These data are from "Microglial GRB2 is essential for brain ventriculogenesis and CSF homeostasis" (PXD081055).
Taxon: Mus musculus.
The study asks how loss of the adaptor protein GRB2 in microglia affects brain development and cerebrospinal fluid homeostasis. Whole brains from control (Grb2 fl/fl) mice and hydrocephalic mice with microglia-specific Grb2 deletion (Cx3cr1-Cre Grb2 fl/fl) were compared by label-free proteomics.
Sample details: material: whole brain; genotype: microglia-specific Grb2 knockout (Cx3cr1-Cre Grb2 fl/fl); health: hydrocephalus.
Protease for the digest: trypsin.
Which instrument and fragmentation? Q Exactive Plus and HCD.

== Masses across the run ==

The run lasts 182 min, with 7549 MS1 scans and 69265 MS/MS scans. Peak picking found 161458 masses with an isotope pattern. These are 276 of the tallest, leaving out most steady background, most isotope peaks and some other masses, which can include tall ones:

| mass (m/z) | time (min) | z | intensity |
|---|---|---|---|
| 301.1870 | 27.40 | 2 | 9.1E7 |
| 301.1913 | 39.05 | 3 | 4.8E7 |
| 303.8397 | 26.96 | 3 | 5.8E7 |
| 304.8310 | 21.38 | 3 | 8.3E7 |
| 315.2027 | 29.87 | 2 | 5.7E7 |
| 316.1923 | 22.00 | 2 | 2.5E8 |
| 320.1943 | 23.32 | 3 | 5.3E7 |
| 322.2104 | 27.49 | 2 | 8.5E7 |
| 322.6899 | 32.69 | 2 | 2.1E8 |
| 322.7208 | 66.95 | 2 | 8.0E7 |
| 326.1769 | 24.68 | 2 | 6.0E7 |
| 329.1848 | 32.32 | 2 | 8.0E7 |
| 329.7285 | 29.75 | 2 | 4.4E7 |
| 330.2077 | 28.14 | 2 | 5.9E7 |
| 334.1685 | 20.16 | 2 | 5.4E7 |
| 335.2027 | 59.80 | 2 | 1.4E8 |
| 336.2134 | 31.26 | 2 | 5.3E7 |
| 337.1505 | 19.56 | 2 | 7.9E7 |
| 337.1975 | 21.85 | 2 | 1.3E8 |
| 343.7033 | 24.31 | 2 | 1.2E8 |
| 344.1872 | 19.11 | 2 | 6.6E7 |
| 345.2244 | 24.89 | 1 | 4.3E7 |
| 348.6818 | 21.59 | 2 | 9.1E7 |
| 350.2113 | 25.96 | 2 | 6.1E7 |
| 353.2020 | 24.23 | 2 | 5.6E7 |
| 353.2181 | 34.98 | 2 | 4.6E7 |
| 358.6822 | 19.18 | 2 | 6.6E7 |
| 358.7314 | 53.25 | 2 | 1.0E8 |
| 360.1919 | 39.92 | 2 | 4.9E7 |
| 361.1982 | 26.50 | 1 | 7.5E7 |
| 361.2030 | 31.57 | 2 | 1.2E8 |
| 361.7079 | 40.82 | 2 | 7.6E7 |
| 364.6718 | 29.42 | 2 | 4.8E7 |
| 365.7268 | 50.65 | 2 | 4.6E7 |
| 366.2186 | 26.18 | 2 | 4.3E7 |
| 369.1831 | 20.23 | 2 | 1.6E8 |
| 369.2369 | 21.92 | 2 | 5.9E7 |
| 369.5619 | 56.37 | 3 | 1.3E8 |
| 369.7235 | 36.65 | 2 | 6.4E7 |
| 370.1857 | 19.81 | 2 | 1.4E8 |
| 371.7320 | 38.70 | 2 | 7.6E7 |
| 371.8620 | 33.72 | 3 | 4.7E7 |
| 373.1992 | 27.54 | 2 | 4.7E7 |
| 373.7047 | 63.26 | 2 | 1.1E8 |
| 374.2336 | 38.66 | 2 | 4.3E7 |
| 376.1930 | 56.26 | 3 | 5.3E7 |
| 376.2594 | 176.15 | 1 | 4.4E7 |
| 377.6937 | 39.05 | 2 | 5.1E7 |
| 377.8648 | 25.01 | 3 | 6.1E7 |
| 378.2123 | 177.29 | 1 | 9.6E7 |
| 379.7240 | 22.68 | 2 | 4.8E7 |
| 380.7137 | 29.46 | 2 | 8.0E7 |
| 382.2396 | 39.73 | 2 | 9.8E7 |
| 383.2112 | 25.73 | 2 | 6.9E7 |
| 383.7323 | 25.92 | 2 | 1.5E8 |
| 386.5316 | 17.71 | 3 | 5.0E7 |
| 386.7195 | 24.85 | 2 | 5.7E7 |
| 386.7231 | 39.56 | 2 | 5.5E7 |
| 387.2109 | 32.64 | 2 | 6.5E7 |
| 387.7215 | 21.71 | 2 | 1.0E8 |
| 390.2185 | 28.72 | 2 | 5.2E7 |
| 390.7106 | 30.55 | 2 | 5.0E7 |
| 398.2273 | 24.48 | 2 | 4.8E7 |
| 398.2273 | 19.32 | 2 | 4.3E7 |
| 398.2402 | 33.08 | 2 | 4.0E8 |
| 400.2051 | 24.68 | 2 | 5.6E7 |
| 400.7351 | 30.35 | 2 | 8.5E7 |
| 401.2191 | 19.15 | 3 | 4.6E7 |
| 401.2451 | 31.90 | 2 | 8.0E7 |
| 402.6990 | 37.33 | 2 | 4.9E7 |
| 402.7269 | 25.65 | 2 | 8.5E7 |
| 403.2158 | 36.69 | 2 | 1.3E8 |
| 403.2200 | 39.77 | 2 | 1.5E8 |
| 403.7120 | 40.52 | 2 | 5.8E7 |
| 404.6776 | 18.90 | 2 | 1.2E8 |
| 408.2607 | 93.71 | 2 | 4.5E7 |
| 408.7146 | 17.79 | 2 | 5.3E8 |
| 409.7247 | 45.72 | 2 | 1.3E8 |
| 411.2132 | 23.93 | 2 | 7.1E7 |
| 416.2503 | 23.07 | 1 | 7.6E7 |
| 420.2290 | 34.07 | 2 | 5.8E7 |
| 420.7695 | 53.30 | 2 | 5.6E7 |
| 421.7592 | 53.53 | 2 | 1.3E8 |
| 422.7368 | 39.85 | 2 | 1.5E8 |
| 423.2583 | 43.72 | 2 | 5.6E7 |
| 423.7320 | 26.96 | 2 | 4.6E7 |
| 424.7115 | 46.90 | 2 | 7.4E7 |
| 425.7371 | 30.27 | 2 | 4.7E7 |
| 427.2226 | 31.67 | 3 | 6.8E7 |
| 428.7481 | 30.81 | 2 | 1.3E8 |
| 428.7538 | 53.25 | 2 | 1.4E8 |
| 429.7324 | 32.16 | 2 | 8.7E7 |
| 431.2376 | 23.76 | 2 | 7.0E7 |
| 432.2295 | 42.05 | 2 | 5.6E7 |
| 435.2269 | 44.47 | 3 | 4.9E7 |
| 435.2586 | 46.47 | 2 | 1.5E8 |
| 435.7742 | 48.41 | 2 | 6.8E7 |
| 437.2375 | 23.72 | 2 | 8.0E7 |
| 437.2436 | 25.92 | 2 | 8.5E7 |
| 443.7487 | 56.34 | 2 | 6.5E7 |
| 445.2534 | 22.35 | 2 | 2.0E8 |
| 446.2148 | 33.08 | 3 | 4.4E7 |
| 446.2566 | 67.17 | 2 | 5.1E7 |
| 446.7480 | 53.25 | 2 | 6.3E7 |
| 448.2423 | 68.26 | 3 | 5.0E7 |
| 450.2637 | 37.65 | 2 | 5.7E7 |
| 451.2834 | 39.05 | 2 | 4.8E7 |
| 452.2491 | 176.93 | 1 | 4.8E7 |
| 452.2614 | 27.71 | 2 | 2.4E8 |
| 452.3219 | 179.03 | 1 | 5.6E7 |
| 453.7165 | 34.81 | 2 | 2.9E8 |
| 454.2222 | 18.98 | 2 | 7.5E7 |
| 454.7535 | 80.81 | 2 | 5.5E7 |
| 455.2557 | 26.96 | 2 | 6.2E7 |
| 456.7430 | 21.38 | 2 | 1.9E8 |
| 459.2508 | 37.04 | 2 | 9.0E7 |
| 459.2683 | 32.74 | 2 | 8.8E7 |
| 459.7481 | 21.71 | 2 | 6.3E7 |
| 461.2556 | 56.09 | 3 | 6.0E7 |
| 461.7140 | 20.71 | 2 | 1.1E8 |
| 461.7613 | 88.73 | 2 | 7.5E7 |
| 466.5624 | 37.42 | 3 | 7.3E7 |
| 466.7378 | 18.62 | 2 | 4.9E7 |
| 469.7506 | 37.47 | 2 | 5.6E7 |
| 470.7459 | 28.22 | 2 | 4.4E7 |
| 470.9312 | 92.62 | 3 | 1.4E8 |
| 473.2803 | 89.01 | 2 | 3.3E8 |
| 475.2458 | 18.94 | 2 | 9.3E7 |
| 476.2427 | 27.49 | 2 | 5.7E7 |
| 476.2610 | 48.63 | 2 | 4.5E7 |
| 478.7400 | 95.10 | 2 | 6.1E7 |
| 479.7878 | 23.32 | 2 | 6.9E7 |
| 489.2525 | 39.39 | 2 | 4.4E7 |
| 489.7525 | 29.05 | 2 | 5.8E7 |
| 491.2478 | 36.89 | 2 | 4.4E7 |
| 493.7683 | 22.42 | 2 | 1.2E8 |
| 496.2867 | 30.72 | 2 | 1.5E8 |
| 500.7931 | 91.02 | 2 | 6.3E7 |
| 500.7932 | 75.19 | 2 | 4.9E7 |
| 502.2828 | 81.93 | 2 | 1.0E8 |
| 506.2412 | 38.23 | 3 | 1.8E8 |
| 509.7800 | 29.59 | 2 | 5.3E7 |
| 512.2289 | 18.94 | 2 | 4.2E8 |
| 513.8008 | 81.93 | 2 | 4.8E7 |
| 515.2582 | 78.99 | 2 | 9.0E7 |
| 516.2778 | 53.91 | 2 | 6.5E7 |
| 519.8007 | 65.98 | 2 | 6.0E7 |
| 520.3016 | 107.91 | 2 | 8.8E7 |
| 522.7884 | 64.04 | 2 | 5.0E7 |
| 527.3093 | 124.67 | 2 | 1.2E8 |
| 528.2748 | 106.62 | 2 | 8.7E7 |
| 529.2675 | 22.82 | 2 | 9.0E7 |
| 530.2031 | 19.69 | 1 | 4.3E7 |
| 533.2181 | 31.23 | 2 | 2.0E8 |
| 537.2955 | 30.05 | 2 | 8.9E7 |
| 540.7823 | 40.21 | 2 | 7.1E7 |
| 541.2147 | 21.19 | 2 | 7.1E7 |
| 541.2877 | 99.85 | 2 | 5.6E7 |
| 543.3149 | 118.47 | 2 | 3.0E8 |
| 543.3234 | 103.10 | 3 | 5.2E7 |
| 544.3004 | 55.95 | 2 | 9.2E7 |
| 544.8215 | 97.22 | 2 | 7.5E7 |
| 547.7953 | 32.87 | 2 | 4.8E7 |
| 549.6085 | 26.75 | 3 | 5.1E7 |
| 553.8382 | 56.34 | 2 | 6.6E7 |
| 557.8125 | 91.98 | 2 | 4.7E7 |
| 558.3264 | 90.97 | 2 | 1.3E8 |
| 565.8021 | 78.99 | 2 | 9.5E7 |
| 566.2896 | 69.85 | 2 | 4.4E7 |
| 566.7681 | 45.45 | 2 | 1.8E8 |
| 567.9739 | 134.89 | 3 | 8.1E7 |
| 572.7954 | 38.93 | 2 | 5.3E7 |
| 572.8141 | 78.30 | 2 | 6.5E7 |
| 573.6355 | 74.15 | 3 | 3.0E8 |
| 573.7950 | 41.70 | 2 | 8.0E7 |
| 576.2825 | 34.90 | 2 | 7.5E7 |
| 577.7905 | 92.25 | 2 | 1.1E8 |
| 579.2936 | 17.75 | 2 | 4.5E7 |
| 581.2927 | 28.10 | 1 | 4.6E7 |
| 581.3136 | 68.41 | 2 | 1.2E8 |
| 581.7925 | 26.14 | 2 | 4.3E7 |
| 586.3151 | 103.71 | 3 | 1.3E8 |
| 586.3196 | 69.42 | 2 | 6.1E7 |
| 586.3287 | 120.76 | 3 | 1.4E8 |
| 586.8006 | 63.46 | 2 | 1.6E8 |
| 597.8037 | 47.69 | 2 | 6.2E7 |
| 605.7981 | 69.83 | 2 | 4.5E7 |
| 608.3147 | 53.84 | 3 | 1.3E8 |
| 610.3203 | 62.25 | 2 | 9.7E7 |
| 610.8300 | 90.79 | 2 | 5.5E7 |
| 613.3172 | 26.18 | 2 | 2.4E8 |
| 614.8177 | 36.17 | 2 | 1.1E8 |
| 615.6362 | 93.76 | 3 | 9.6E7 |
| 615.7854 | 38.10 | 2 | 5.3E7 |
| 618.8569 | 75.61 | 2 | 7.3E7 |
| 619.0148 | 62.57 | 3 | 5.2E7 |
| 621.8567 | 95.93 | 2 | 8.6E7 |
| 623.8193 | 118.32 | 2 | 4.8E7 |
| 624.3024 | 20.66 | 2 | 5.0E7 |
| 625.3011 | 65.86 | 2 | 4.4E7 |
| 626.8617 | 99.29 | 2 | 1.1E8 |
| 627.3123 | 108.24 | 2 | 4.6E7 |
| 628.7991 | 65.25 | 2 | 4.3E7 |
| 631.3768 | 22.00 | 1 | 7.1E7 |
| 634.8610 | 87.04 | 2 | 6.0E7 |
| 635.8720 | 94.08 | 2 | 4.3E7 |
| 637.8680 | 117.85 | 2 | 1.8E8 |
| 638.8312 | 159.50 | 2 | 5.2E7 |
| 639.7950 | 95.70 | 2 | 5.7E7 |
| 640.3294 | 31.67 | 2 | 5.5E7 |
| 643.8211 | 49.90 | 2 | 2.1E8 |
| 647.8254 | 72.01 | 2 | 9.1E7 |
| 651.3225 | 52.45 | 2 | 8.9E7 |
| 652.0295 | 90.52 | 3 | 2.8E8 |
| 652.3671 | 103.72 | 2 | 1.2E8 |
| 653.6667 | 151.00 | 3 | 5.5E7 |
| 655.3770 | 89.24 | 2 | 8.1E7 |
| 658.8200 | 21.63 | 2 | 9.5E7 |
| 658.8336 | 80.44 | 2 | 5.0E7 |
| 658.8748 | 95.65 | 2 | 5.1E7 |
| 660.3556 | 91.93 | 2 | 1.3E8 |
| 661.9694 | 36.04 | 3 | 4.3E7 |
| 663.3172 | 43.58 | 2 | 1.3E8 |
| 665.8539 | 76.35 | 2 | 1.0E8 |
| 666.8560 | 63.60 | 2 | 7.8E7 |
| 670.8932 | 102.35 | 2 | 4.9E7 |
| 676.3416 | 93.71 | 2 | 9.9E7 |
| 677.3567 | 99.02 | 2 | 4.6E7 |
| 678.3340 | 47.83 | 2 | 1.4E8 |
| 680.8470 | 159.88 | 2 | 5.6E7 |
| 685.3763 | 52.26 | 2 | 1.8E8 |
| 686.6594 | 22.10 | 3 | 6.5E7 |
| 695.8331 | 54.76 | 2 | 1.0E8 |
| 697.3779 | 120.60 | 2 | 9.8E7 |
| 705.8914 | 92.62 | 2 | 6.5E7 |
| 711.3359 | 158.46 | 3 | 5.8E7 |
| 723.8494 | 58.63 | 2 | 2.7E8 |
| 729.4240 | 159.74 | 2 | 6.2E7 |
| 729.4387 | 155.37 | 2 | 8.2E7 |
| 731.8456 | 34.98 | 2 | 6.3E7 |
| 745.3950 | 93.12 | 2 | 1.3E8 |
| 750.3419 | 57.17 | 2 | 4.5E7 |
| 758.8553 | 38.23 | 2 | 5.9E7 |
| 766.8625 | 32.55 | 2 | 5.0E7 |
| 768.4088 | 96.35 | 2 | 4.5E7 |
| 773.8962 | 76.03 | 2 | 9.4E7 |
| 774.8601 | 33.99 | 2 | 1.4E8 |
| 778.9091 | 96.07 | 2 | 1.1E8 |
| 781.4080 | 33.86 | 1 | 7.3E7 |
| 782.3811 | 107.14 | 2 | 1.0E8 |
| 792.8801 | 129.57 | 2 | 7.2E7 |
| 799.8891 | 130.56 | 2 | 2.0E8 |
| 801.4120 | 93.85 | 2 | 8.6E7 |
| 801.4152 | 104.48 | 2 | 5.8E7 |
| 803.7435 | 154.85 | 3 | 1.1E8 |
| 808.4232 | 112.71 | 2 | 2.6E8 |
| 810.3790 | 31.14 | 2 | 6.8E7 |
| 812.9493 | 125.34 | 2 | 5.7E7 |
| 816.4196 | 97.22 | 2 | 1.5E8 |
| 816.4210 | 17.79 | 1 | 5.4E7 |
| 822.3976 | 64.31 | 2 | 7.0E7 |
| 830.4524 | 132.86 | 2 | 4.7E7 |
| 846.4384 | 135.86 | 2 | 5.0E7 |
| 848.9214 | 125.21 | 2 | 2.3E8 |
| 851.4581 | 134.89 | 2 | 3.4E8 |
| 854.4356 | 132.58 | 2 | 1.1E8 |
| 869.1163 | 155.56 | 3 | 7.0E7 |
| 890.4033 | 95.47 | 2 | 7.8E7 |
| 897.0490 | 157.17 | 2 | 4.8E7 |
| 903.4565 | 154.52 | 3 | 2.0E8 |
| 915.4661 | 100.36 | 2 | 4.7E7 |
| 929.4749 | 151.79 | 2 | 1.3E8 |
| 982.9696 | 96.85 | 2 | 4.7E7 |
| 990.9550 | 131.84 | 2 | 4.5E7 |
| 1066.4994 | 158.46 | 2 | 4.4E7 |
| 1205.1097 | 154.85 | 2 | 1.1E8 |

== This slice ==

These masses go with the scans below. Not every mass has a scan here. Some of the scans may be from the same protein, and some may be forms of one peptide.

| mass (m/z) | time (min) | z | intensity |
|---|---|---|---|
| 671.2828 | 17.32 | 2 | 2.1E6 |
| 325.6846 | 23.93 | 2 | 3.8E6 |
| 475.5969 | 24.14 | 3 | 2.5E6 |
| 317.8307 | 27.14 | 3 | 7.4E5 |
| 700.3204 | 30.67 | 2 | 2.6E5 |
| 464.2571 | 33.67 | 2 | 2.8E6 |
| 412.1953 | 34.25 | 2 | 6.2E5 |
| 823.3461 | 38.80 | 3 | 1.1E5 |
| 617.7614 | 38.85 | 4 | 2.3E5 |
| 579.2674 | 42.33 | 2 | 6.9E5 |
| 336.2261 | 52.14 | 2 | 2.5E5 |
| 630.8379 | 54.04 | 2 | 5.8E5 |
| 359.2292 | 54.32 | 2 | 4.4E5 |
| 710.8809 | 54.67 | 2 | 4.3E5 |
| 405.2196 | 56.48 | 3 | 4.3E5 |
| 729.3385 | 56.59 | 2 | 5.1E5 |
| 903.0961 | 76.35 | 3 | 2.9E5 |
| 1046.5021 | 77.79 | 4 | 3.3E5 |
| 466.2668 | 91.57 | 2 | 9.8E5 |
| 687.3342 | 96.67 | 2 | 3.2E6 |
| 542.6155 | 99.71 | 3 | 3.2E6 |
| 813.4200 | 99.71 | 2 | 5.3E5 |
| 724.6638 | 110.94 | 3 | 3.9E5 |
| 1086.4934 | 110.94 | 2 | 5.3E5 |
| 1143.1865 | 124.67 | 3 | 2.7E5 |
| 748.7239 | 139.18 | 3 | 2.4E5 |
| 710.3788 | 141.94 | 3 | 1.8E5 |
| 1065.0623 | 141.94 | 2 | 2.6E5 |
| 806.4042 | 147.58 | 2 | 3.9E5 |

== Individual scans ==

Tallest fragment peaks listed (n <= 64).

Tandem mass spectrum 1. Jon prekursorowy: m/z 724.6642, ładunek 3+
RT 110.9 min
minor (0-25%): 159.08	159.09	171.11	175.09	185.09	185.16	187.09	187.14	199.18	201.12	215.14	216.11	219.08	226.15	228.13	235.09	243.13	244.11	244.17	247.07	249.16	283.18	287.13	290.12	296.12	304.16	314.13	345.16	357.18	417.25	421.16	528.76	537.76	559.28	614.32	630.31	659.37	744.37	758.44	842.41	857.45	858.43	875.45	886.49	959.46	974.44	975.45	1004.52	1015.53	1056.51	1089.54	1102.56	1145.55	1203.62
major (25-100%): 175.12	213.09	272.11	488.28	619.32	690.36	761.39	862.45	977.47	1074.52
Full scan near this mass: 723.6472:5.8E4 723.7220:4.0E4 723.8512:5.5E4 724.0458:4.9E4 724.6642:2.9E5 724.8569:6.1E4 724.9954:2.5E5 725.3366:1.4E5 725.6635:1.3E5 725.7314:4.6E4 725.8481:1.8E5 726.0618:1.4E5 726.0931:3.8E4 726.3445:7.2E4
Interpretation: ASMMYLENGTPDTAAMALER
Confidence: 99%
Protein: Gamma-soluble NSF attachment protein (Napg, Q9CWZ7)
Marked peaks: 159.08: b2+, 175.12: y1+, 185.09: internal PD-CO, 213.09: internal PD, 215.14: internal LE-CO, 219.08: internal SM, 243.13: internal LE, 272.11: b3-H2O+, 287.13: y2-NH3+, 290.12: b3+, 296.12: internal TPD-H2O, 304.16: y2+, 314.13: internal TPD, 345.16: internal AAMA, 357.18: internal LEN, 417.25: y3+, 421.16: b4+, 488.28: y4+, 528.76: y10-H2O++, 537.76: y10++, 619.32: y5+, 690.36: y6+, 744.37: y7-NH3+, 761.39: y7+, 862.45: y8+, 959.46: y9-H2O+, 977.47: y9+, 1056.51: y10-H2O+, 1074.52: y10+

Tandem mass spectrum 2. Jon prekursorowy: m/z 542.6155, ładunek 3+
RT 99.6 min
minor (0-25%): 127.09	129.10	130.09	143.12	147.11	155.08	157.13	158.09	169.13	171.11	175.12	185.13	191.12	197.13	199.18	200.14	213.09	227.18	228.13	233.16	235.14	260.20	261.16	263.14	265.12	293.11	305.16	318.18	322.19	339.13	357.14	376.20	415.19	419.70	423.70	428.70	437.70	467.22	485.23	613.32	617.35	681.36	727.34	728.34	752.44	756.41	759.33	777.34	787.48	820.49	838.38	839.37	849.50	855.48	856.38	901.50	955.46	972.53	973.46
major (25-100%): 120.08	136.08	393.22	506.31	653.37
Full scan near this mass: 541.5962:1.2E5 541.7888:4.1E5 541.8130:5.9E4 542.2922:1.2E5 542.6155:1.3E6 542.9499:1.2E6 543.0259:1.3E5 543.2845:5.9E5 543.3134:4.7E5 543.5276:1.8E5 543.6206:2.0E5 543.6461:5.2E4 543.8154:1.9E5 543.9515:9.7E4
Interpretation: YEKPDGSPVFIAFR
Confidence: 99%
Protein: CD166 antigen (Alcam, Q61490)
Marked peaks: 120.08: F immonium, 136.08: Y immonium, 157.13: internal IA-CO, 158.09: y1-NH3+, 169.13: internal PV-CO, 175.12: y1+, 185.13: internal IA, 197.13: internal PV, 213.09: internal PD, 233.16: internal FI-CO, 261.16: internal FI, 265.12: a2+, 293.11: b2+, 305.16: y2-NH3+, 322.19: y2+, 357.14: internal PDGS, 376.20: y3-NH3+, 393.22: y3+, 428.70: b8-H2O++, 437.70: b8++, 506.31: y4+, 653.37: y5+, 752.44: y6+, 759.33: b7-H2O+, 777.34: b7+, 849.50: y7+, 856.38: b8-H2O+, 973.46: b9+

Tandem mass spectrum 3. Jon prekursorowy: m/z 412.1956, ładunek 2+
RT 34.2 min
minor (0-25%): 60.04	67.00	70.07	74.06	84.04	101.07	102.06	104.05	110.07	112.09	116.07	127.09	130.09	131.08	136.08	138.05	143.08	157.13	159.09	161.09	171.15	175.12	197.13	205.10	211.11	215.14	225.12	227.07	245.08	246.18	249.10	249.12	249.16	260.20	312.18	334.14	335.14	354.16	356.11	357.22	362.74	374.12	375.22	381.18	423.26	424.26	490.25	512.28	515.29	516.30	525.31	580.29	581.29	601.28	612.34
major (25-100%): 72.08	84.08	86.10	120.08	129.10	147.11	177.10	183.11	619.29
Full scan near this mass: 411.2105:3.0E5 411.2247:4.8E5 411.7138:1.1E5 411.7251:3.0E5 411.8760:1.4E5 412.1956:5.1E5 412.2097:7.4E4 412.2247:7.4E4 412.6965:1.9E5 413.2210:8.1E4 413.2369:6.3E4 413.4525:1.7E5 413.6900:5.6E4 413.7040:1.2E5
Interpretation: GFEDEVK
Confidence: 99%
Protein: eIF5-mimic protein 2 (Bzw1, Q9CQC6)
Marked peaks: 72.08: V immonium, 84.04: E-H2O immonium, 84.08: K-NH3 immonium, 102.06: E immonium, 120.08: F immonium, 129.10: y1-H2O+, 130.09: y1-NH3+, 147.11: y1+, 177.10: a2+, 205.10: b2+, 227.07: internal ED-H2O, 245.08: internal ED, 246.18: y2+, 334.14: b3+, 356.11: internal EDE-H2O, 357.22: y3-H2O+, 374.12: internal EDE, 375.22: y3+, 490.25: y4+, 601.28: y5-H2O+, 619.29: y5+

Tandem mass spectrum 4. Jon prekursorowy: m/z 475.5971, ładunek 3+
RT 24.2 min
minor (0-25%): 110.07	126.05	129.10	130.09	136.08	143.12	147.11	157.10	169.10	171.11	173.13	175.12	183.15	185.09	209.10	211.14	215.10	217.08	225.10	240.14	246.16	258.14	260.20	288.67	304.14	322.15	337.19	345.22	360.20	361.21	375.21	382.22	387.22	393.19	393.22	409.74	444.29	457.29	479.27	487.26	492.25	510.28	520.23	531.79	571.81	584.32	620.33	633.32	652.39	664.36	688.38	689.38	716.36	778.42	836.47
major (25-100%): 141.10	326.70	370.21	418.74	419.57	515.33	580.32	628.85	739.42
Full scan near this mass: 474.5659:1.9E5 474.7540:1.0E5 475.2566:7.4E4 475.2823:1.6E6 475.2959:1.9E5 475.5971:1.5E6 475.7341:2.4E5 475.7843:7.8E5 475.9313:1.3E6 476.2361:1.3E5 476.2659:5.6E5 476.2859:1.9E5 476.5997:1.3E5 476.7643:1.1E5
Interpretation: PAPPQRPPPPSGAR
Confidence: 90%
Marked peaks: 141.10: a2+, 169.10: b2+, 175.12: y1+, 246.16: y2+, 382.22: internal PQR, 387.22: y11+++, 419.57: y12+++, 479.27: internal PPQR, 487.26: y5+, 531.79: y10++, 571.81: y11-NH3++, 580.32: y11++, 584.32: y6+, 620.33: y12-NH3++, 628.85: y12++, 664.36: y13++, 778.42: y8+

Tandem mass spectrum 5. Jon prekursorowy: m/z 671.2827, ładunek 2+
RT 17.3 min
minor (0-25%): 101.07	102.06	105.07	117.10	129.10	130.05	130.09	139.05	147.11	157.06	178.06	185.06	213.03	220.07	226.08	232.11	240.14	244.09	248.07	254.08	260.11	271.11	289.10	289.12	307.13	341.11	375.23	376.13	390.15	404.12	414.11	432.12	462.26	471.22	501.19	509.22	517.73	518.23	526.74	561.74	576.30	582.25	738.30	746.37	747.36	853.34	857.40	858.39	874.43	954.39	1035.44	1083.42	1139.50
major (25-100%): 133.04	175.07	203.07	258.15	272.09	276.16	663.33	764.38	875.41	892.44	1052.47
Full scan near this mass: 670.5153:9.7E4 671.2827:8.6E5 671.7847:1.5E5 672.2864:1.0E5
Interpretation: DSSC[Carbamidomethyl]QTSNSVEK
Confidence: 99%
Protein: Breast carcinoma-amplified sequence 1 homolog (Bcas1, Q80YN3)
Marked peaks: 101.07: Q immonium, 102.06: E immonium, 129.10: y1-H2O+, 130.09: y1-NH3+, 133.04: C(cam) immonium, 147.11: y1+, 175.07: a2+, 185.06: b2-H2O+, 203.07: b2+, 220.07: internal SC[Carbamidomethyl]-CO, 248.07: internal SC[Carbamidomethyl], 258.15: y2-H2O+, 271.11: internal SNS-H2O, 272.09: b3-H2O+, 276.16: y2+, 289.10: internal C[Carbamidomethyl]Q, 289.12: internal SNS, 375.23: y3+, 376.13: internal SC[Carbamidomethyl]Q, 432.12: b4-H2O+, 462.26: y4+, 517.73: y9-H2O++, 518.23: y9-NH3++, 526.74: y9++, 561.74: y10-NH3++, 576.30: y5+, 663.33: y6+, 746.37: y7-H2O+, 747.36: y7-NH3+, 764.38: y7+, 874.43: y8-H2O+, 875.41: y8-NH3+, 892.44: y8+, 1035.44: y9-NH3+, 1052.47: y9+, 1139.50: y10+
Probable co-eluting peptide: VC[Carbamidomethyl]ETDGC[Carbamidomethyl]SSEAK [z=2] - 260.11: b2+, 738.30: y7+, 853.34: y8+, 954.39: y9+, 1083.42: y10+

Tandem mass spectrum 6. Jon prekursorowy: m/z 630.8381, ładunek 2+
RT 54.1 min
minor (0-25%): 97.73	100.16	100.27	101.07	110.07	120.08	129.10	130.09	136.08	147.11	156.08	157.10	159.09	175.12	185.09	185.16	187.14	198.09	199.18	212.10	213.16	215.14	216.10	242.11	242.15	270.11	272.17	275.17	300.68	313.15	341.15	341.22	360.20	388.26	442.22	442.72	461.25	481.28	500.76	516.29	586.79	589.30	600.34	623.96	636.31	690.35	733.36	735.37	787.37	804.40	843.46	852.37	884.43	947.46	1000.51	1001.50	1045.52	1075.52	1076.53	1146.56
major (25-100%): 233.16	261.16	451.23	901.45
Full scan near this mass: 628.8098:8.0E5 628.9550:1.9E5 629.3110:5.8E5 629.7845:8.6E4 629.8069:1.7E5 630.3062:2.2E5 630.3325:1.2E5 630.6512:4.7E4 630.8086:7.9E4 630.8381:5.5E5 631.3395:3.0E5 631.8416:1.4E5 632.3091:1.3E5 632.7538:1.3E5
Interpretation: LFVPNTQTGQR
Confidence: 99%
Protein: Inositol polyphosphate 5-phosphatase OCRL (Ocrl, Q6NVF0)
Marked peaks: 101.07: Q immonium, 120.08: F immonium, 175.12: y1+, 198.09: internal NT-H2O, 212.10: internal PN, 216.10: internal NT, 233.16: a2+, 261.16: b2+, 313.15: internal PNT, 360.20: y3+, 442.22: y8-H2O++, 442.72: y8-NH3++, 451.23: y8++, 461.25: y4+, 500.76: y9++, 589.30: y5+, 690.35: y6+, 787.37: y7-NH3+, 804.40: y7+, 884.43: y8-NH3+, 901.45: y8+, 1000.51: y9+

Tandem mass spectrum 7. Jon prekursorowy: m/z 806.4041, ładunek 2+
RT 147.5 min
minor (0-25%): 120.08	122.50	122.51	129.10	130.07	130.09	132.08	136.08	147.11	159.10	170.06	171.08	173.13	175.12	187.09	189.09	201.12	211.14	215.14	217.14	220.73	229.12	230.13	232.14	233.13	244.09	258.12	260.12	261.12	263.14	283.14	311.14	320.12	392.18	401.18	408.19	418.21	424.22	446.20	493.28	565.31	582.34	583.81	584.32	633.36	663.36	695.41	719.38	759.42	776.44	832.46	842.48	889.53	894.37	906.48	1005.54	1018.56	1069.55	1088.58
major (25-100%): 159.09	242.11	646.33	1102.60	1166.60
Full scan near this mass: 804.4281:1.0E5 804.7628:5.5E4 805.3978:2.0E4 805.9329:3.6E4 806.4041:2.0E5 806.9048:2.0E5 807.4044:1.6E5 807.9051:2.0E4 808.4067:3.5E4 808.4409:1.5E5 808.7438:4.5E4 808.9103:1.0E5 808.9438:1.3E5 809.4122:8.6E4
Interpretation: STAWPYFLPM[Oxidation]LNR
Confidence: 99%
Protein: V-type proton ATPase subunit H (Atp6v1h, Q8BVE3)
Marked peaks: 120.08: F immonium, 136.08: Y immonium, 159.09: W immonium, 171.08: b2-H2O+, 175.12: y1+, 189.09: b2+, 211.14: internal LP, 230.13: internal AW-CO, 233.13: internal PY-CO, 242.11: b3-H2O+, 258.12: internal AW, 260.12: b3+, 261.12: internal PY, 408.19: internal PYF, 418.21: a4+, 446.20: b4+, 582.34: y5-CH4SO+, 583.81: y9++, 646.33: y5+, 759.42: y6+, 906.48: y7+, 1069.55: y8+, 1102.60: y9-CH4SO+, 1166.60: y9+
Probable co-eluting peptide: YFLVGAGAIGC[Carbamidomethyl]ELLK [z=2] - 147.11: y1+, 311.14: b2+, 424.22: b3+, 719.38: y6+, 832.46: y7+, 1088.58: y11+

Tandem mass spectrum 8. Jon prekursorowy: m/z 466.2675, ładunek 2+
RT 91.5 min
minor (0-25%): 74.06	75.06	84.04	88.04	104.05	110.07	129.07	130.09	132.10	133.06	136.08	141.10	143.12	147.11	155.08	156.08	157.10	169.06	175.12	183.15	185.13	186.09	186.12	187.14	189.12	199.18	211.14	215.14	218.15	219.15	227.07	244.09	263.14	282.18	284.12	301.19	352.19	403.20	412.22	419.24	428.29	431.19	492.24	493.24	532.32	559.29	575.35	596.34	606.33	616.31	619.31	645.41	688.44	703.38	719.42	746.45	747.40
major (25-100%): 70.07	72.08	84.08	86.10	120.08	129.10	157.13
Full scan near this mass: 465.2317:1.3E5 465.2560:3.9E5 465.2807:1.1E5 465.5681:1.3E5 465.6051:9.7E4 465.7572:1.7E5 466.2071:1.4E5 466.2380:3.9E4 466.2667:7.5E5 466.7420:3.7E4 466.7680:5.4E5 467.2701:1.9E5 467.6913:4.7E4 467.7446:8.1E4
Interpretation: DQLFPLAK
Confidence: 99%
Protein: Nitric oxide synthase 1 (Nos1, Q9Z0J4)
Marked peaks: 70.07: P immonium, 84.04: Q-NH3 immonium, 84.08: K-NH3 immonium, 86.10: L/I immonium, 88.04: a1+, 120.08: F immonium, 129.10: y1-H2O+, 130.09: y1-NH3+, 147.11: y1+, 218.15: y2+, 227.07: b2-NH3+, 244.09: b2+, 282.18: internal PLA, 428.29: y4+, 575.35: y5+, 688.44: y6+

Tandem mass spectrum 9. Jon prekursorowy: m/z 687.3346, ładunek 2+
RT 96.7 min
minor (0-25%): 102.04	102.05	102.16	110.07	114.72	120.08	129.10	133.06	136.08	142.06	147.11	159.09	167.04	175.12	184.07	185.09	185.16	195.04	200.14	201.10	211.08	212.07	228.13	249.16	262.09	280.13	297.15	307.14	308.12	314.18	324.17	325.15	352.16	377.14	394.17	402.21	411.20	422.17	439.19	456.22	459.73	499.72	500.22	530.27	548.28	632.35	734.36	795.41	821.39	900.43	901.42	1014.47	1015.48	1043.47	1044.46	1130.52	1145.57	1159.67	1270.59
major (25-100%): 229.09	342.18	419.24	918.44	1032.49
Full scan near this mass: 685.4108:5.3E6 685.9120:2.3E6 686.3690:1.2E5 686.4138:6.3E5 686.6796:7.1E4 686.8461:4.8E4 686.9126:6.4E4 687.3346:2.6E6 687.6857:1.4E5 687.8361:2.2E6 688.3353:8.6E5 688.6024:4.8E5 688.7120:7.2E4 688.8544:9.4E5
Interpretation: NNLNPSWEPFR
Confidence: 99%
Protein: Copine-6 (Cpne6, Q9Z140)
Marked peaks: 120.08: F immonium, 159.09: W immonium, 175.12: y1+, 185.09: internal PS, 200.14: internal NL-CO, 201.10: a2+, 211.08: b2-H2O+, 212.07: b2-NH3+, 228.13: internal NL, 229.09: b2+, 314.18: a3+, 324.17: b3-H2O+, 325.15: b3-NH3+, 342.18: b3+, 402.21: y3-NH3+, 411.20: y6++, 419.24: y3+, 439.19: b4-NH3+, 456.22: b4+, 459.73: y7++, 500.22: internal PSWE, 530.27: y4-H2O+, 548.28: y4+, 734.36: y5+, 821.39: y6+, 900.43: y7-H2O+, 901.42: y7-NH3+, 918.44: y7+, 1014.47: y8-H2O+, 1032.49: y8+, 1145.57: y9+

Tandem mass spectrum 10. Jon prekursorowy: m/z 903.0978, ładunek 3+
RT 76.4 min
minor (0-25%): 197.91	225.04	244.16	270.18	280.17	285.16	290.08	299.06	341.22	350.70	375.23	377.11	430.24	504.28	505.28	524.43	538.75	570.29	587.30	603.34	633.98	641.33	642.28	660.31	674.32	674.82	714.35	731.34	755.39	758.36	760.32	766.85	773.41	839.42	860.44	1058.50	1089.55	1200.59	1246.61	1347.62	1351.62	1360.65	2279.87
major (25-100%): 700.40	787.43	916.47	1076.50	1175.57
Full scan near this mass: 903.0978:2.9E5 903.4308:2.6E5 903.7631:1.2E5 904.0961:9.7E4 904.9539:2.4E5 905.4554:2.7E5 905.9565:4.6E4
Interpretation: SVKEDTLSTGAEENAVC[Carbamidomethyl]ESPVETVR
Confidence: 99%
Protein: Breast carcinoma-amplified sequence 1 homolog (Bcas1, Q80YN3)
Marked peaks: 285.16: internal NAV, 290.08: internal C[Carbamidomethyl]E, 350.70: y6++, 375.23: y3+, 377.11: internal C[Carbamidomethyl]ES, 504.28: y4+, 538.75: y9++, 603.34: y5+, 660.31: b6+, 674.32: b13++, 674.82: b13++ 13C, 700.40: y6+, 731.34: b14++, 755.39: b7-H2O+, 766.85: b15++, 773.41: b7+, 787.43: y7+, 860.44: b8+, 916.47: y8+, 1058.50: y9-H2O+, 1076.50: y9+, 1089.55: b11+, 1175.57: y10+, 1246.61: y11+, 1347.62: b13+, 1360.65: y12+

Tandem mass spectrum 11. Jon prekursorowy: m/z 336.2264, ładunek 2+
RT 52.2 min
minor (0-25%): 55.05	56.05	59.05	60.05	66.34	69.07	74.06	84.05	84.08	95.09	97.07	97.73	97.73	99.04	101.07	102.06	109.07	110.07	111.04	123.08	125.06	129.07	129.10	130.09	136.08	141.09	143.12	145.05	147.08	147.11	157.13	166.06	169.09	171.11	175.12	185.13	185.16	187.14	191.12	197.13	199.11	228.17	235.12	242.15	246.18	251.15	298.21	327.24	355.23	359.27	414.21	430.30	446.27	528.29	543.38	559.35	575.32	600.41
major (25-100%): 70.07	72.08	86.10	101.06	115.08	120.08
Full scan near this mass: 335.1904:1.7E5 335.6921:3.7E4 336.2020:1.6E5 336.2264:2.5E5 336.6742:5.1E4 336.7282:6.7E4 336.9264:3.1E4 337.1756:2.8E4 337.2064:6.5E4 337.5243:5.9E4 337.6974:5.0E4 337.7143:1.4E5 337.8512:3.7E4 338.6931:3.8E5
Interpretation: AGLALVK
Confidence: 90%
Other candidates: GALLAVK [10%]
Protein: F-box/WD repeat-containing protein 9 (Fbxw9, F8VPX2)
Marked peaks for the leading candidate: 72.08: V immonium, 84.08: K-NH3 immonium, 86.10: L/I immonium, 101.07: a2+, 129.07: b2+, 129.10: y1-H2O+, 130.09: y1-NH3+, 147.11: y1+, 228.17: y2-H2O+, 242.15: b3+, 246.18: y2+, 298.21: internal LAL, 355.23: internal GLAL, 359.27: y3+, 430.30: y4+, 543.38: y5+, 600.41: y6+

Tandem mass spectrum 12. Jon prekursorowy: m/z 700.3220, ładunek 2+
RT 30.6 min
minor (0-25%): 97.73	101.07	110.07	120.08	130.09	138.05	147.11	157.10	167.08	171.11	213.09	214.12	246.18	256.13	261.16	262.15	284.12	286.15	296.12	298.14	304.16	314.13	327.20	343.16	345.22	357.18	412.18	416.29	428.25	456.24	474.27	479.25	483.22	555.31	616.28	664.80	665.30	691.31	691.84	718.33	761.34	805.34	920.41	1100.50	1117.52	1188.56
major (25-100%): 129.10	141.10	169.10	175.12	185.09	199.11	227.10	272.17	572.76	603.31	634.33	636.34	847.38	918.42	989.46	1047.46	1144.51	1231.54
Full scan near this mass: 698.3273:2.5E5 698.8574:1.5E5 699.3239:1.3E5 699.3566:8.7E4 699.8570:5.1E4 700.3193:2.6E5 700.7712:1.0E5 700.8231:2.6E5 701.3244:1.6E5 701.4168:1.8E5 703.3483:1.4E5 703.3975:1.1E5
Interpretation: APSPEAEDEEVAR
Confidence: 99%
Protein: Retinol dehydrogenase 13 (Rdh13, Q8CEE7)
Marked peaks: 141.10: a2+, 157.10: internal PS-CO, 167.08: internal PS-H2O, 169.10: b2+, 171.11: internal VA, 175.12: y1+, 185.09: internal PS, 199.11: internal PE-CO, 227.10: internal PE, 256.13: b3+, 296.12: internal SPE-H2O, 298.14: internal PEA, 314.13: internal SPE, 345.22: y3+, 474.27: y4+, 572.76: y10++, 603.31: y5+, 664.80: y12++, 665.30: y12++ 13C, 691.31: parent-H2O++, 718.33: y6+, 847.38: y7+, 918.42: y8+, 1047.46: y9+, 1144.51: y10+, 1231.54: y11+

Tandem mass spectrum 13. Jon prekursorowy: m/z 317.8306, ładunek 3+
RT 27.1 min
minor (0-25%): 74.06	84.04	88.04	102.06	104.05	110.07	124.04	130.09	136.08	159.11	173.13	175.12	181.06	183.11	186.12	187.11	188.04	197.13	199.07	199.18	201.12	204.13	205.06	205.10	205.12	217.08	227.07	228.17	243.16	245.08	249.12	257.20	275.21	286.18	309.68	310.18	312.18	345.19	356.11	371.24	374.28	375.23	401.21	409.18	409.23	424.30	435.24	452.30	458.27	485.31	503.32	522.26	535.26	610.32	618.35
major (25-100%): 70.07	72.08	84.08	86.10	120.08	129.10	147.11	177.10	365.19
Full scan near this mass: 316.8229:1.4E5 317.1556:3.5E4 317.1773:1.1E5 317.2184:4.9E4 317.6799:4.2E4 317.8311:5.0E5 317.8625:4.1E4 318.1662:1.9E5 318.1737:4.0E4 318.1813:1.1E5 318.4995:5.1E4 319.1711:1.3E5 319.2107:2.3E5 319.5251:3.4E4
Relative to scan 3, the neutral mass is about 128.09 Da heavier. Recurring here: that scan's b2+ and y1+. Shifted by that mass: scan 3's y2+ to 374.28 (y3+ here), y3+ to 503.32 (y4+ here), y4+ to 618.35 (y5+ here).
Interpretation: GFEDEVKK
Confidence: 99%
Protein: eIF5-mimic protein 2 (Bzw1, Q9CQC6)
Marked peaks: 72.08: V immonium, 74.06: y1++, 84.04: E-H2O immonium, 84.08: K-NH3 immonium, 88.04: D immonium, 102.06: E immonium, 120.08: F immonium, 129.10: y1-H2O+, 130.09: y1-NH3+, 147.11: y1+, 177.10: a2+, 205.10: b2+, 217.08: internal ED-CO, 227.07: internal ED-H2O, 228.17: internal VK, 243.16: y4-H2O++, 245.08: internal ED, 257.20: y2-H2O+, 275.21: y2+, 309.68: y5++, 365.19: y6-H2O++, 374.28: y3+, 485.31: y4-H2O+, 503.32: y4+, 618.35: y5+

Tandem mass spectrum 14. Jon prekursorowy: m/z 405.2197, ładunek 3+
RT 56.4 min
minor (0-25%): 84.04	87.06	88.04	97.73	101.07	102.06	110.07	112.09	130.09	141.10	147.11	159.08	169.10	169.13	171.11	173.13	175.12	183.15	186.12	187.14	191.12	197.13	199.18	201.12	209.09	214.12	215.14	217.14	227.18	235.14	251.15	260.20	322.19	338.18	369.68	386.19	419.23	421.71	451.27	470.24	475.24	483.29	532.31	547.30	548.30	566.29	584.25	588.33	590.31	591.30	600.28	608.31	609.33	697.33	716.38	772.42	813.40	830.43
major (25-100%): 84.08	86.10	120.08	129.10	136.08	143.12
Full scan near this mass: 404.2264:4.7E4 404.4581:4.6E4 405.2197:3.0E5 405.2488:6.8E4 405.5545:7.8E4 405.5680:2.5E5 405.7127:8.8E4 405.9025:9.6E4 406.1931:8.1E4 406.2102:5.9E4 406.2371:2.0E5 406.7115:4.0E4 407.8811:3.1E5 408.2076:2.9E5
Interpretation: GINVNQLHYR
Confidence: 99%
Protein: Inositol polyphosphate 5-phosphatase OCRL (Ocrl, Q6NVF0)
Marked peaks: 84.04: Q-NH3 immonium, 86.10: L/I immonium, 87.06: N immonium, 101.07: Q immonium, 110.07: H immonium, 112.09: R-NH3 immonium, 136.08: Y immonium, 143.12: a2+, 171.11: b2+, 175.12: y1+, 338.18: y2+, 475.24: y3+, 588.33: y4+, 608.31: b6-H2O+, 716.38: y5+, 813.40: y6-NH3+, 830.43: y6+

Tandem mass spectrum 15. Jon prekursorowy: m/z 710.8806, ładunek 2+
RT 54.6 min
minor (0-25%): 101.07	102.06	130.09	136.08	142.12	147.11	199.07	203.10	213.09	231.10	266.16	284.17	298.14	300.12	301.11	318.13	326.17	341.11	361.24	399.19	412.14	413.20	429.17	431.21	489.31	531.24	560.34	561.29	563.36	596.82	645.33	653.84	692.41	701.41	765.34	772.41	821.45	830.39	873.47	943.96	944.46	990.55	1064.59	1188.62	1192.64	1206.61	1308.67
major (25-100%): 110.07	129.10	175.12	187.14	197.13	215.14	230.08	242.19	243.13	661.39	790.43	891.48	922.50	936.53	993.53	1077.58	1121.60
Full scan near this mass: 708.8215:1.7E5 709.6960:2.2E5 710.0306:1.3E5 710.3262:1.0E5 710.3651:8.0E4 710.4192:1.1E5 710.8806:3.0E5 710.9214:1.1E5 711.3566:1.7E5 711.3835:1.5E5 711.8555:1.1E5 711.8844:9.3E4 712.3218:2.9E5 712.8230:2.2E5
Interpretation: ITESVTETAQTIK
Confidence: 99%
Protein: Synapse-associated protein 1 (Syap1, Q9D5V6)
Marked peaks: 101.07: Q immonium, 102.06: E immonium, 129.10: y1-H2O+, 130.09: y1-NH3+, 147.11: y1+, 187.14: a2+, 197.13: b2-H2O+, 203.10: internal TE-CO, 213.09: internal TE-H2O, 215.14: b2+, 231.10: internal TE, 242.19: y2-H2O+, 300.12: internal TES-H2O, 318.13: internal TES, 326.17: b3-H2O+, 361.24: y3+, 413.20: b4-H2O+, 431.21: b4+, 489.31: y4+, 560.34: y5+, 645.33: y12-H2O++, 661.39: y6+, 790.43: y7+, 873.47: y8-H2O+, 891.48: y8+, 990.55: y9+, 1077.58: y10+, 1188.62: y11-H2O+, 1206.61: y11+
Probable co-eluting peptide: DNAGAATEEFIKR [z=2] - 175.12: y1+, 230.08: b2+, 301.11: b3+, 429.17: b5+, 563.36: y4+, 692.41: y5+, 821.45: y6+, 922.50: y7+, 993.53: y8+, 1121.60: y10+, 1192.64: y11+

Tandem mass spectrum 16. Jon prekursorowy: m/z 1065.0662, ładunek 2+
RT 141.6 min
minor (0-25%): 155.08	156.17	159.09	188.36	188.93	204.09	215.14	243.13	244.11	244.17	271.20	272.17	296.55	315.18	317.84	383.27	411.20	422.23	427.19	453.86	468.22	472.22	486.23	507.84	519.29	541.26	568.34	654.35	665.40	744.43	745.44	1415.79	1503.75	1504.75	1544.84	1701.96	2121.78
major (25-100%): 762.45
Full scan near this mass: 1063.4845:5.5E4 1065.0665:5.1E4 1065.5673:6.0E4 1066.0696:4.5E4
Interpretation: EIWGVEPSDLQIPPPNLPK
Confidence: 90%
Protein: Glycogen phosphorylase, brain form (Pygb, Q8CI94)
Marked peaks: 159.09: W immonium, 215.14: a2+, 243.13: b2+, 244.11: internal WG, 244.17: y2+, 411.20: b3-H2O+, 468.22: b4-H2O+, 472.22: internal WGVE, 486.23: b4+, 519.29: internal PPPNL, 541.26: internal PSDLQ, 568.34: y5+, 654.35: internal PSDLQI, 665.40: y6+, 762.45: y7+, 1415.79: y13+, 1544.84: y14+

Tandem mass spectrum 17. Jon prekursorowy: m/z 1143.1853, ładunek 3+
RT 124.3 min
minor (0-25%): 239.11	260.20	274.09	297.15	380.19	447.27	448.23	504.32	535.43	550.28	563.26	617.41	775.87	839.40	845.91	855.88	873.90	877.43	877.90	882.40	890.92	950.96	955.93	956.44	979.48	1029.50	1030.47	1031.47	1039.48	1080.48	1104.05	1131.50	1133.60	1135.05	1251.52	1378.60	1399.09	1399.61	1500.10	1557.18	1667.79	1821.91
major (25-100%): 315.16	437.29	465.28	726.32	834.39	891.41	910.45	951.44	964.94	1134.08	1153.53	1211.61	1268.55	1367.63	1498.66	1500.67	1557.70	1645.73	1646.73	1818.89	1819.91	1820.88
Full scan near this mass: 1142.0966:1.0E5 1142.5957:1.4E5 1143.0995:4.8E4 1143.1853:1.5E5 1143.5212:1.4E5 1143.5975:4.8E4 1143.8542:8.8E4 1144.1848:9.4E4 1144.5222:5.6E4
Interpretation: C[Carbamidomethyl]LPVASFNFSTC[Carbamidomethyl]SSSKAGTVC[Carbamidomethyl]SGNGVC[Carbamidomethyl]SNELK selected as M+2
Confidence: 50%
Protein: Disintegrin and metalloproteinase domain-containing protein 22 (Adam22, Q9R1V6), if the peptide is right
Marked peaks: 260.20: y2+, 882.40: y17-NH3++, 890.92: y17++, 951.44: b18++, 1131.50: b21++, 1399.61: y26++, 1645.73: b15+, 1646.73: b15+ 13C

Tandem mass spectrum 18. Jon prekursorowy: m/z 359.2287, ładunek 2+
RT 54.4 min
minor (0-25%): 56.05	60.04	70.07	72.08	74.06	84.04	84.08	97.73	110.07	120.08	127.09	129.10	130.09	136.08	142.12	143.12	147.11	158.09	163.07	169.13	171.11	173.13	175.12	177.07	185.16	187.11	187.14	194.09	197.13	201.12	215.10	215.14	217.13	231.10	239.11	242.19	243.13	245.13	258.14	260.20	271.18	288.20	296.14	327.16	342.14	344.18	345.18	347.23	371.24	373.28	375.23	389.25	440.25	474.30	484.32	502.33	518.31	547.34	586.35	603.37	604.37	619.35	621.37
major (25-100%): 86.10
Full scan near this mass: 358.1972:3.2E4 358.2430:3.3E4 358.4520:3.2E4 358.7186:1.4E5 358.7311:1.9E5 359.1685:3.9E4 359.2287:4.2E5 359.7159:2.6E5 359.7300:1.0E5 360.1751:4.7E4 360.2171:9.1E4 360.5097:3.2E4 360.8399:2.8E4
Interpretation: LGSLSLK
Confidence: 99%
Protein: Glutathione S-transferase (Gstm1, A2AE89)
Marked peaks: 60.04: S immonium, 84.08: K-NH3 immonium, 86.10: L/I immonium, 129.10: y1-H2O+, 130.09: y1-NH3+, 143.12: a2+, 147.11: y1+, 171.11: b2+, 173.13: internal SL-CO, 201.12: internal SL, 242.19: y2-H2O+, 258.14: b3+, 260.20: y2+, 345.18: internal GSLS, 347.23: y3+, 440.25: b5-H2O+, 547.34: y5+, 586.35: y6-H2O+, 604.37: y6+

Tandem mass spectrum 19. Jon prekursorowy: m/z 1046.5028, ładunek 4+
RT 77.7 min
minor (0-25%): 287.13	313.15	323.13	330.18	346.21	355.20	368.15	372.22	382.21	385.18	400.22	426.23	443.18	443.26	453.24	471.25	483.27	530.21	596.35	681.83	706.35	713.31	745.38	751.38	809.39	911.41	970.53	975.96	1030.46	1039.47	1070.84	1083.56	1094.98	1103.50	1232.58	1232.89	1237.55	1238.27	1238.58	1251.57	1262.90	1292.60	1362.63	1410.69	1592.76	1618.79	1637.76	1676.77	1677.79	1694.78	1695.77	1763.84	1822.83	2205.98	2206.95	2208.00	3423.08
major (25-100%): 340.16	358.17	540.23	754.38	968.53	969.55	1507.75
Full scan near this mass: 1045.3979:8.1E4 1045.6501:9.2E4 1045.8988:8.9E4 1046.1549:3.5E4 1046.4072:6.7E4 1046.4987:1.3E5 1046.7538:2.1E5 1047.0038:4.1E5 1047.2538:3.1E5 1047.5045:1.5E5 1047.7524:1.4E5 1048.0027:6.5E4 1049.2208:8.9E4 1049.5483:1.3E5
Interpretation: LSAGAAPSEESPERPVEPTEEQQQQPPTEDPQFLHQAK
Confidence: 90%
Protein: Synapse-associated protein 1 (Syap1, Q9D5V6)
Marked peaks: 287.13: internal SAGA, 346.21: y3+, 372.22: a5+, 382.21: b5-H2O+, 385.18: internal QQQ, 400.22: b5+, 443.26: a6+, 453.24: b6-H2O+, 471.25: b6+, 483.27: y4+, 530.21: internal PSEES, 540.23: internal PPTED, 596.35: y5+, 713.31: internal PTEEQQ, 745.38: y13-H2O++, 754.38: y13++, 809.39: y14-H2O++, 968.53: y8+, 1083.56: y9+, 1238.58: y21++, 1410.69: y12+, 1507.75: y13+, 1618.79: y14-NH3+, 1763.84: y15+

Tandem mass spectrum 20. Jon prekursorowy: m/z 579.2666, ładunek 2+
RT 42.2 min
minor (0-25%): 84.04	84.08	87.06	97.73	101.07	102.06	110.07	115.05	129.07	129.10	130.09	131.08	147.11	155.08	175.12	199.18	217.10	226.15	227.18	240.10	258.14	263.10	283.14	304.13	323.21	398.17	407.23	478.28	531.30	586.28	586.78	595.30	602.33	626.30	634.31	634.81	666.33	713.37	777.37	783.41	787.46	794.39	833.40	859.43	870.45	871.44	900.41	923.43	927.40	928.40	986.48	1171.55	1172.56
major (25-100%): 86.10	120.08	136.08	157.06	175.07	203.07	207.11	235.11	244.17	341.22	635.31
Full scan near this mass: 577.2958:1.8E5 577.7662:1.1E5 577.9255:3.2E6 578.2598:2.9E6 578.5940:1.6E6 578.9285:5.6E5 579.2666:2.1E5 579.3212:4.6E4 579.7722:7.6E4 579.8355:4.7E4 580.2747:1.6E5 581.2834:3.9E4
Interpretation: AYEQAGMM[Oxidation]LK
Confidence: 85%
Other candidates: AYEQAGM[Oxidation]MLK [5%]
Protein: Gamma-soluble NSF attachment protein (Napg, Q9CWZ7)
Marked peaks for the leading candidate: 84.04: E-H2O immonium, 84.08: K-NH3 immonium, 86.10: L/I immonium, 101.07: Q immonium, 102.06: E immonium, 129.10: y1-H2O+, 130.09: y1-NH3+, 136.08: Y immonium, 147.11: y1+, 207.11: a2+, 217.10: b2-H2O+, 235.11: b2+, 407.23: y3+, 531.30: y5-CH4SO+, 595.30: y5+, 602.33: y6-CH4SO+, 666.33: y6+, 777.37: y7-NH3+, 794.39: y7+, 859.43: y8-CH4SO+, 923.43: y8+

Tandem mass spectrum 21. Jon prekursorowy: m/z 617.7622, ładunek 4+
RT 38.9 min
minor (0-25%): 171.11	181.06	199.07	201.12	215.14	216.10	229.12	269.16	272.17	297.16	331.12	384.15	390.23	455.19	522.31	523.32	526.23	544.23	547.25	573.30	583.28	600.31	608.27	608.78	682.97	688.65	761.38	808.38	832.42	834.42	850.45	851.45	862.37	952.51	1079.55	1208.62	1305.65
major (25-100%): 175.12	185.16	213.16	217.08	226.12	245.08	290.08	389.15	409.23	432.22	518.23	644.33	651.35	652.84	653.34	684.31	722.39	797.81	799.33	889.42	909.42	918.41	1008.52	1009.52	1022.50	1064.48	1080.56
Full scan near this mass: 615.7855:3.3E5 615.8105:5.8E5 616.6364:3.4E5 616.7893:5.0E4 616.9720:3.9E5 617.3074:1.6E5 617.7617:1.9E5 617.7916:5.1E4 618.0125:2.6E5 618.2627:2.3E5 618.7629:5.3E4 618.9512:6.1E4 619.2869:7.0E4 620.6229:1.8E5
Interpretation: DEC[Carbamidomethyl]EVLKGEEEDHVDHDQER
Confidence: 99%
Protein: AP-3 complex subunit delta-1 (Ap3d1, O54774)
Marked peaks: 175.12: y1+, 217.08: a2+, 245.08: b2+, 389.15: internal C[Carbamidomethyl]EV, 432.22: y3+, 518.23: y8++, 547.25: y4+, 684.31: y5+, 688.65: y17+++, 797.81: y13++, 799.33: y6+, 909.42: y15-H2O++, 918.41: y15++

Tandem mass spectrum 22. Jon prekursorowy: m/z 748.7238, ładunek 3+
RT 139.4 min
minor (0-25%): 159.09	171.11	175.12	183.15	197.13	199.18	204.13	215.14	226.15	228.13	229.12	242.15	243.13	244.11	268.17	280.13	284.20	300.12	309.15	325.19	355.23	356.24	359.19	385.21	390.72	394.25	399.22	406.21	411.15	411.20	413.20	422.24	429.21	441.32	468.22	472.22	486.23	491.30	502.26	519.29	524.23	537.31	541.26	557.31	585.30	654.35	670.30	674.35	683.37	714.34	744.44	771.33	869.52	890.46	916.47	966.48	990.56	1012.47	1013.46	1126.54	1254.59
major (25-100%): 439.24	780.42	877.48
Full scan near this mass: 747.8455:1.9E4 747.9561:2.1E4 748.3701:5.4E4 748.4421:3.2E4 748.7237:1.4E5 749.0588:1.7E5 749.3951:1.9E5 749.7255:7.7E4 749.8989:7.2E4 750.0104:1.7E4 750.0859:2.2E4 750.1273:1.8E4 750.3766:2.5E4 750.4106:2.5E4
Relative to scan 16, this peptide measures about 115.03 Da heavier. The peaks in common include that scan's b2+ and b4+. Moved by the same mass: scan 16's y2+ to 359.19 (y3+ here), y5+ to 683.37 (y6+ here), y6+ to 780.42 (y7+ here), y7+ to 877.48 (y8+ here).
Interpretation: EIWGVEPSDLQIPPPNLPKD
Confidence: 99%
Protein: Glycogen phosphorylase, brain form (Pygb, Q8CI94)
Marked peaks: 159.09: W immonium, 215.14: a2+, 226.15: internal PK, 228.13: internal NL, 229.12: internal VE, 242.15: internal LQ, 243.13: b2+, 244.11: internal WG, 300.12: internal PSD, 309.15: internal PPN, 325.19: internal PNL, 355.23: internal LQI, 359.19: y3+, 390.72: y7++, 406.21: internal PPPN, 411.20: b3-H2O+, 413.20: internal VEPS, 422.24: internal PPNL, 429.21: b3+, 439.24: y8++, 468.22: b4-H2O+, 472.22: internal WGVE, 486.23: b4+, 519.29: internal PPPNL, 541.26: internal PSDLQ, 557.31: a5+, 585.30: b5+, 683.37: y6+, 714.34: b6+, 780.42: y7+, 877.48: y8+, 990.56: y9+, 1013.46: b9+, 1126.54: b10+, 1254.59: b11+

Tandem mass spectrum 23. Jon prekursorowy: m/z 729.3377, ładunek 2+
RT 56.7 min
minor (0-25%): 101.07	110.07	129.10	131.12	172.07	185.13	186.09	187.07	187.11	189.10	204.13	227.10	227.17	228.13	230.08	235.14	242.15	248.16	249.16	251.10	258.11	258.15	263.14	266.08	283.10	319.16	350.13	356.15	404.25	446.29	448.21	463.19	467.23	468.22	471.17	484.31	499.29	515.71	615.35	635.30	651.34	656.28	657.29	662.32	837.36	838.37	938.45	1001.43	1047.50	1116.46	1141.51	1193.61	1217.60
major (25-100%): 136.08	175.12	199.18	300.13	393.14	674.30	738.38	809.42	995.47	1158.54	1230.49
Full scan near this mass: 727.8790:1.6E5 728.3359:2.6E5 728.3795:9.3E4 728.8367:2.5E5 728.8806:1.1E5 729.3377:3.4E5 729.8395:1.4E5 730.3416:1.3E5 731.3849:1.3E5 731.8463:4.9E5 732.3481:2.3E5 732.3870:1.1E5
Interpretation: NGQYGEASALYER
Confidence: 99%
Protein: Mitochondrial import receptor subunit TOM34 (Tomm34, Q9CYG7)
Marked peaks: 101.07: Q immonium, 136.08: Y immonium, 172.07: b2+, 175.12: y1+, 185.13: internal AL, 186.09: internal GQ, 187.07: internal GE, 258.11: internal GEA, 283.10: b3-NH3+, 300.13: b3+, 350.13: internal YGE, 463.19: b4+, 467.23: y3+, 651.34: y5+, 738.38: y6+, 809.42: y7+, 938.45: y8+, 995.47: y9+, 1141.51: y10-NH3+, 1158.54: y10+
Probable co-eluting peptide: IINDYYPEEDGK [z=2] - 204.13: y2+, 227.17: b2+, 319.16: y3+, 448.21: y4+, 674.30: y6+, 837.36: y7+

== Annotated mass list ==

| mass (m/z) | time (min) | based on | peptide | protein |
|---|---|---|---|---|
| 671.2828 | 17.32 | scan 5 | DSSC[Carbamidomethyl]QTSNSVEK | Bcas1 |
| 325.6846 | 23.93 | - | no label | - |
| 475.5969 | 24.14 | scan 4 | PAPPQRPPPPSGAR | - |
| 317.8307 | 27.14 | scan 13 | GFEDEVKK | Bzw1 |
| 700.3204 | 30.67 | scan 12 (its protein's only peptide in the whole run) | APSPEAEDEEVAR | Rdh13 (rests on one peptide) |
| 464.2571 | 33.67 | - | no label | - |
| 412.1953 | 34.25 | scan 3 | GFEDEVK | Bzw1 |
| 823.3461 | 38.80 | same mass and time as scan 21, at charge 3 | DEC[Carbamidomethyl]EVLKGEEEDHVDHDQER | Ap3d1 |
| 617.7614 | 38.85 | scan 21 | DEC[Carbamidomethyl]EVLKGEEEDHVDHDQER | Ap3d1 |
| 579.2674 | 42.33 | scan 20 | AYEQAGMM[Oxidation]LK (site uncertain) | Napg |
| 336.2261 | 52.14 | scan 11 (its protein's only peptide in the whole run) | AGLALVK | Fbxw9 (rests on one peptide) |
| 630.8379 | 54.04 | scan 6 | LFVPNTQTGQR | Ocrl |
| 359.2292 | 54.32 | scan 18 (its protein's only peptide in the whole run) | LGSLSLK | Gstm1 (rests on one peptide) |
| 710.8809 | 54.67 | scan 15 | ITESVTETAQTIK | Syap1 |
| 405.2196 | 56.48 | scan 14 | GINVNQLHYR | Ocrl |
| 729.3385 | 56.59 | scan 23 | NGQYGEASALYER | Tomm34 |
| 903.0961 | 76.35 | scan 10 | SVKEDTLSTGAEENAVC[Carbamidomethyl]ESPVETVR | Bcas1 |
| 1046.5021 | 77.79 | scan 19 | LSAGAAPSEESPERPVEPTEEQQQQPPTEDPQFLHQAK | Syap1 |
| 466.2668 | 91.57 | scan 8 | DQLFPLAK | Nos1 |
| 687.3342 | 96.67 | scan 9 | NNLNPSWEPFR | Cpne6 |
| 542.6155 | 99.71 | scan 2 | YEKPDGSPVFIAFR | Alcam |
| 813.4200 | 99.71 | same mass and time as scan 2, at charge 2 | YEKPDGSPVFIAFR | Alcam |
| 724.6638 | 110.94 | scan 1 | ASMMYLENGTPDTAAMALER | Napg |
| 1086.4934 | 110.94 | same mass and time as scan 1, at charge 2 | ASMMYLENGTPDTAAMALER | Napg |
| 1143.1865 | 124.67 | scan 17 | C[Carbamidomethyl]LPVASFNFSTC[Carbamidomethyl]SSSKAGTVC[Carbamidomethyl]SGNGVC[Carbamidomethyl]SNELK selected as M+2 (only a guess) | Adam22, if the peptide is right |
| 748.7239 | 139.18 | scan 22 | EIWGVEPSDLQIPPPNLPKD | Pygb |
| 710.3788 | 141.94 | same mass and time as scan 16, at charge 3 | EIWGVEPSDLQIPPPNLPK | Pygb |
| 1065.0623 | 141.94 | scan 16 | EIWGVEPSDLQIPPPNLPK | Pygb |
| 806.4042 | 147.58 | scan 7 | STAWPYFLPM[Oxidation]LNR | Atp6v1h |

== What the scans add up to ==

- Scans 1 and 20: 2 peptides of Gamma-soluble NSF attachment protein (Napg, Q9CWZ7). These scans cover residues 77-86 and 101-120 of its 312 residues.
- Scans 3 and 13: 2 peptides of eIF5-mimic protein 2 (Bzw1, Q9CQC6). These scans cover residues 127-134 of its 419 residues.
- Scans 5 and 10: 2 peptides of Breast carcinoma-amplified sequence 1 homolog (Bcas1, Q80YN3). These scans cover residues 425-449 and 511-522 of its 633 residues.
- Scans 6 and 14: 2 peptides of Inositol polyphosphate 5-phosphatase OCRL (Ocrl, Q6NVF0). These scans cover residues 208-218 and 504-513 of its 900 residues.
- Scans 15 and 19: 2 peptides of Synapse-associated protein 1 (Syap1, Q9D5V6). These scans cover residues 32-69 and 86-98 of its 365 residues.
- Scans 16 and 22: 2 peptides of Glycogen phosphorylase, brain form (Pygb, Q8CI94). These scans cover residues 824-843 of its 843 residues.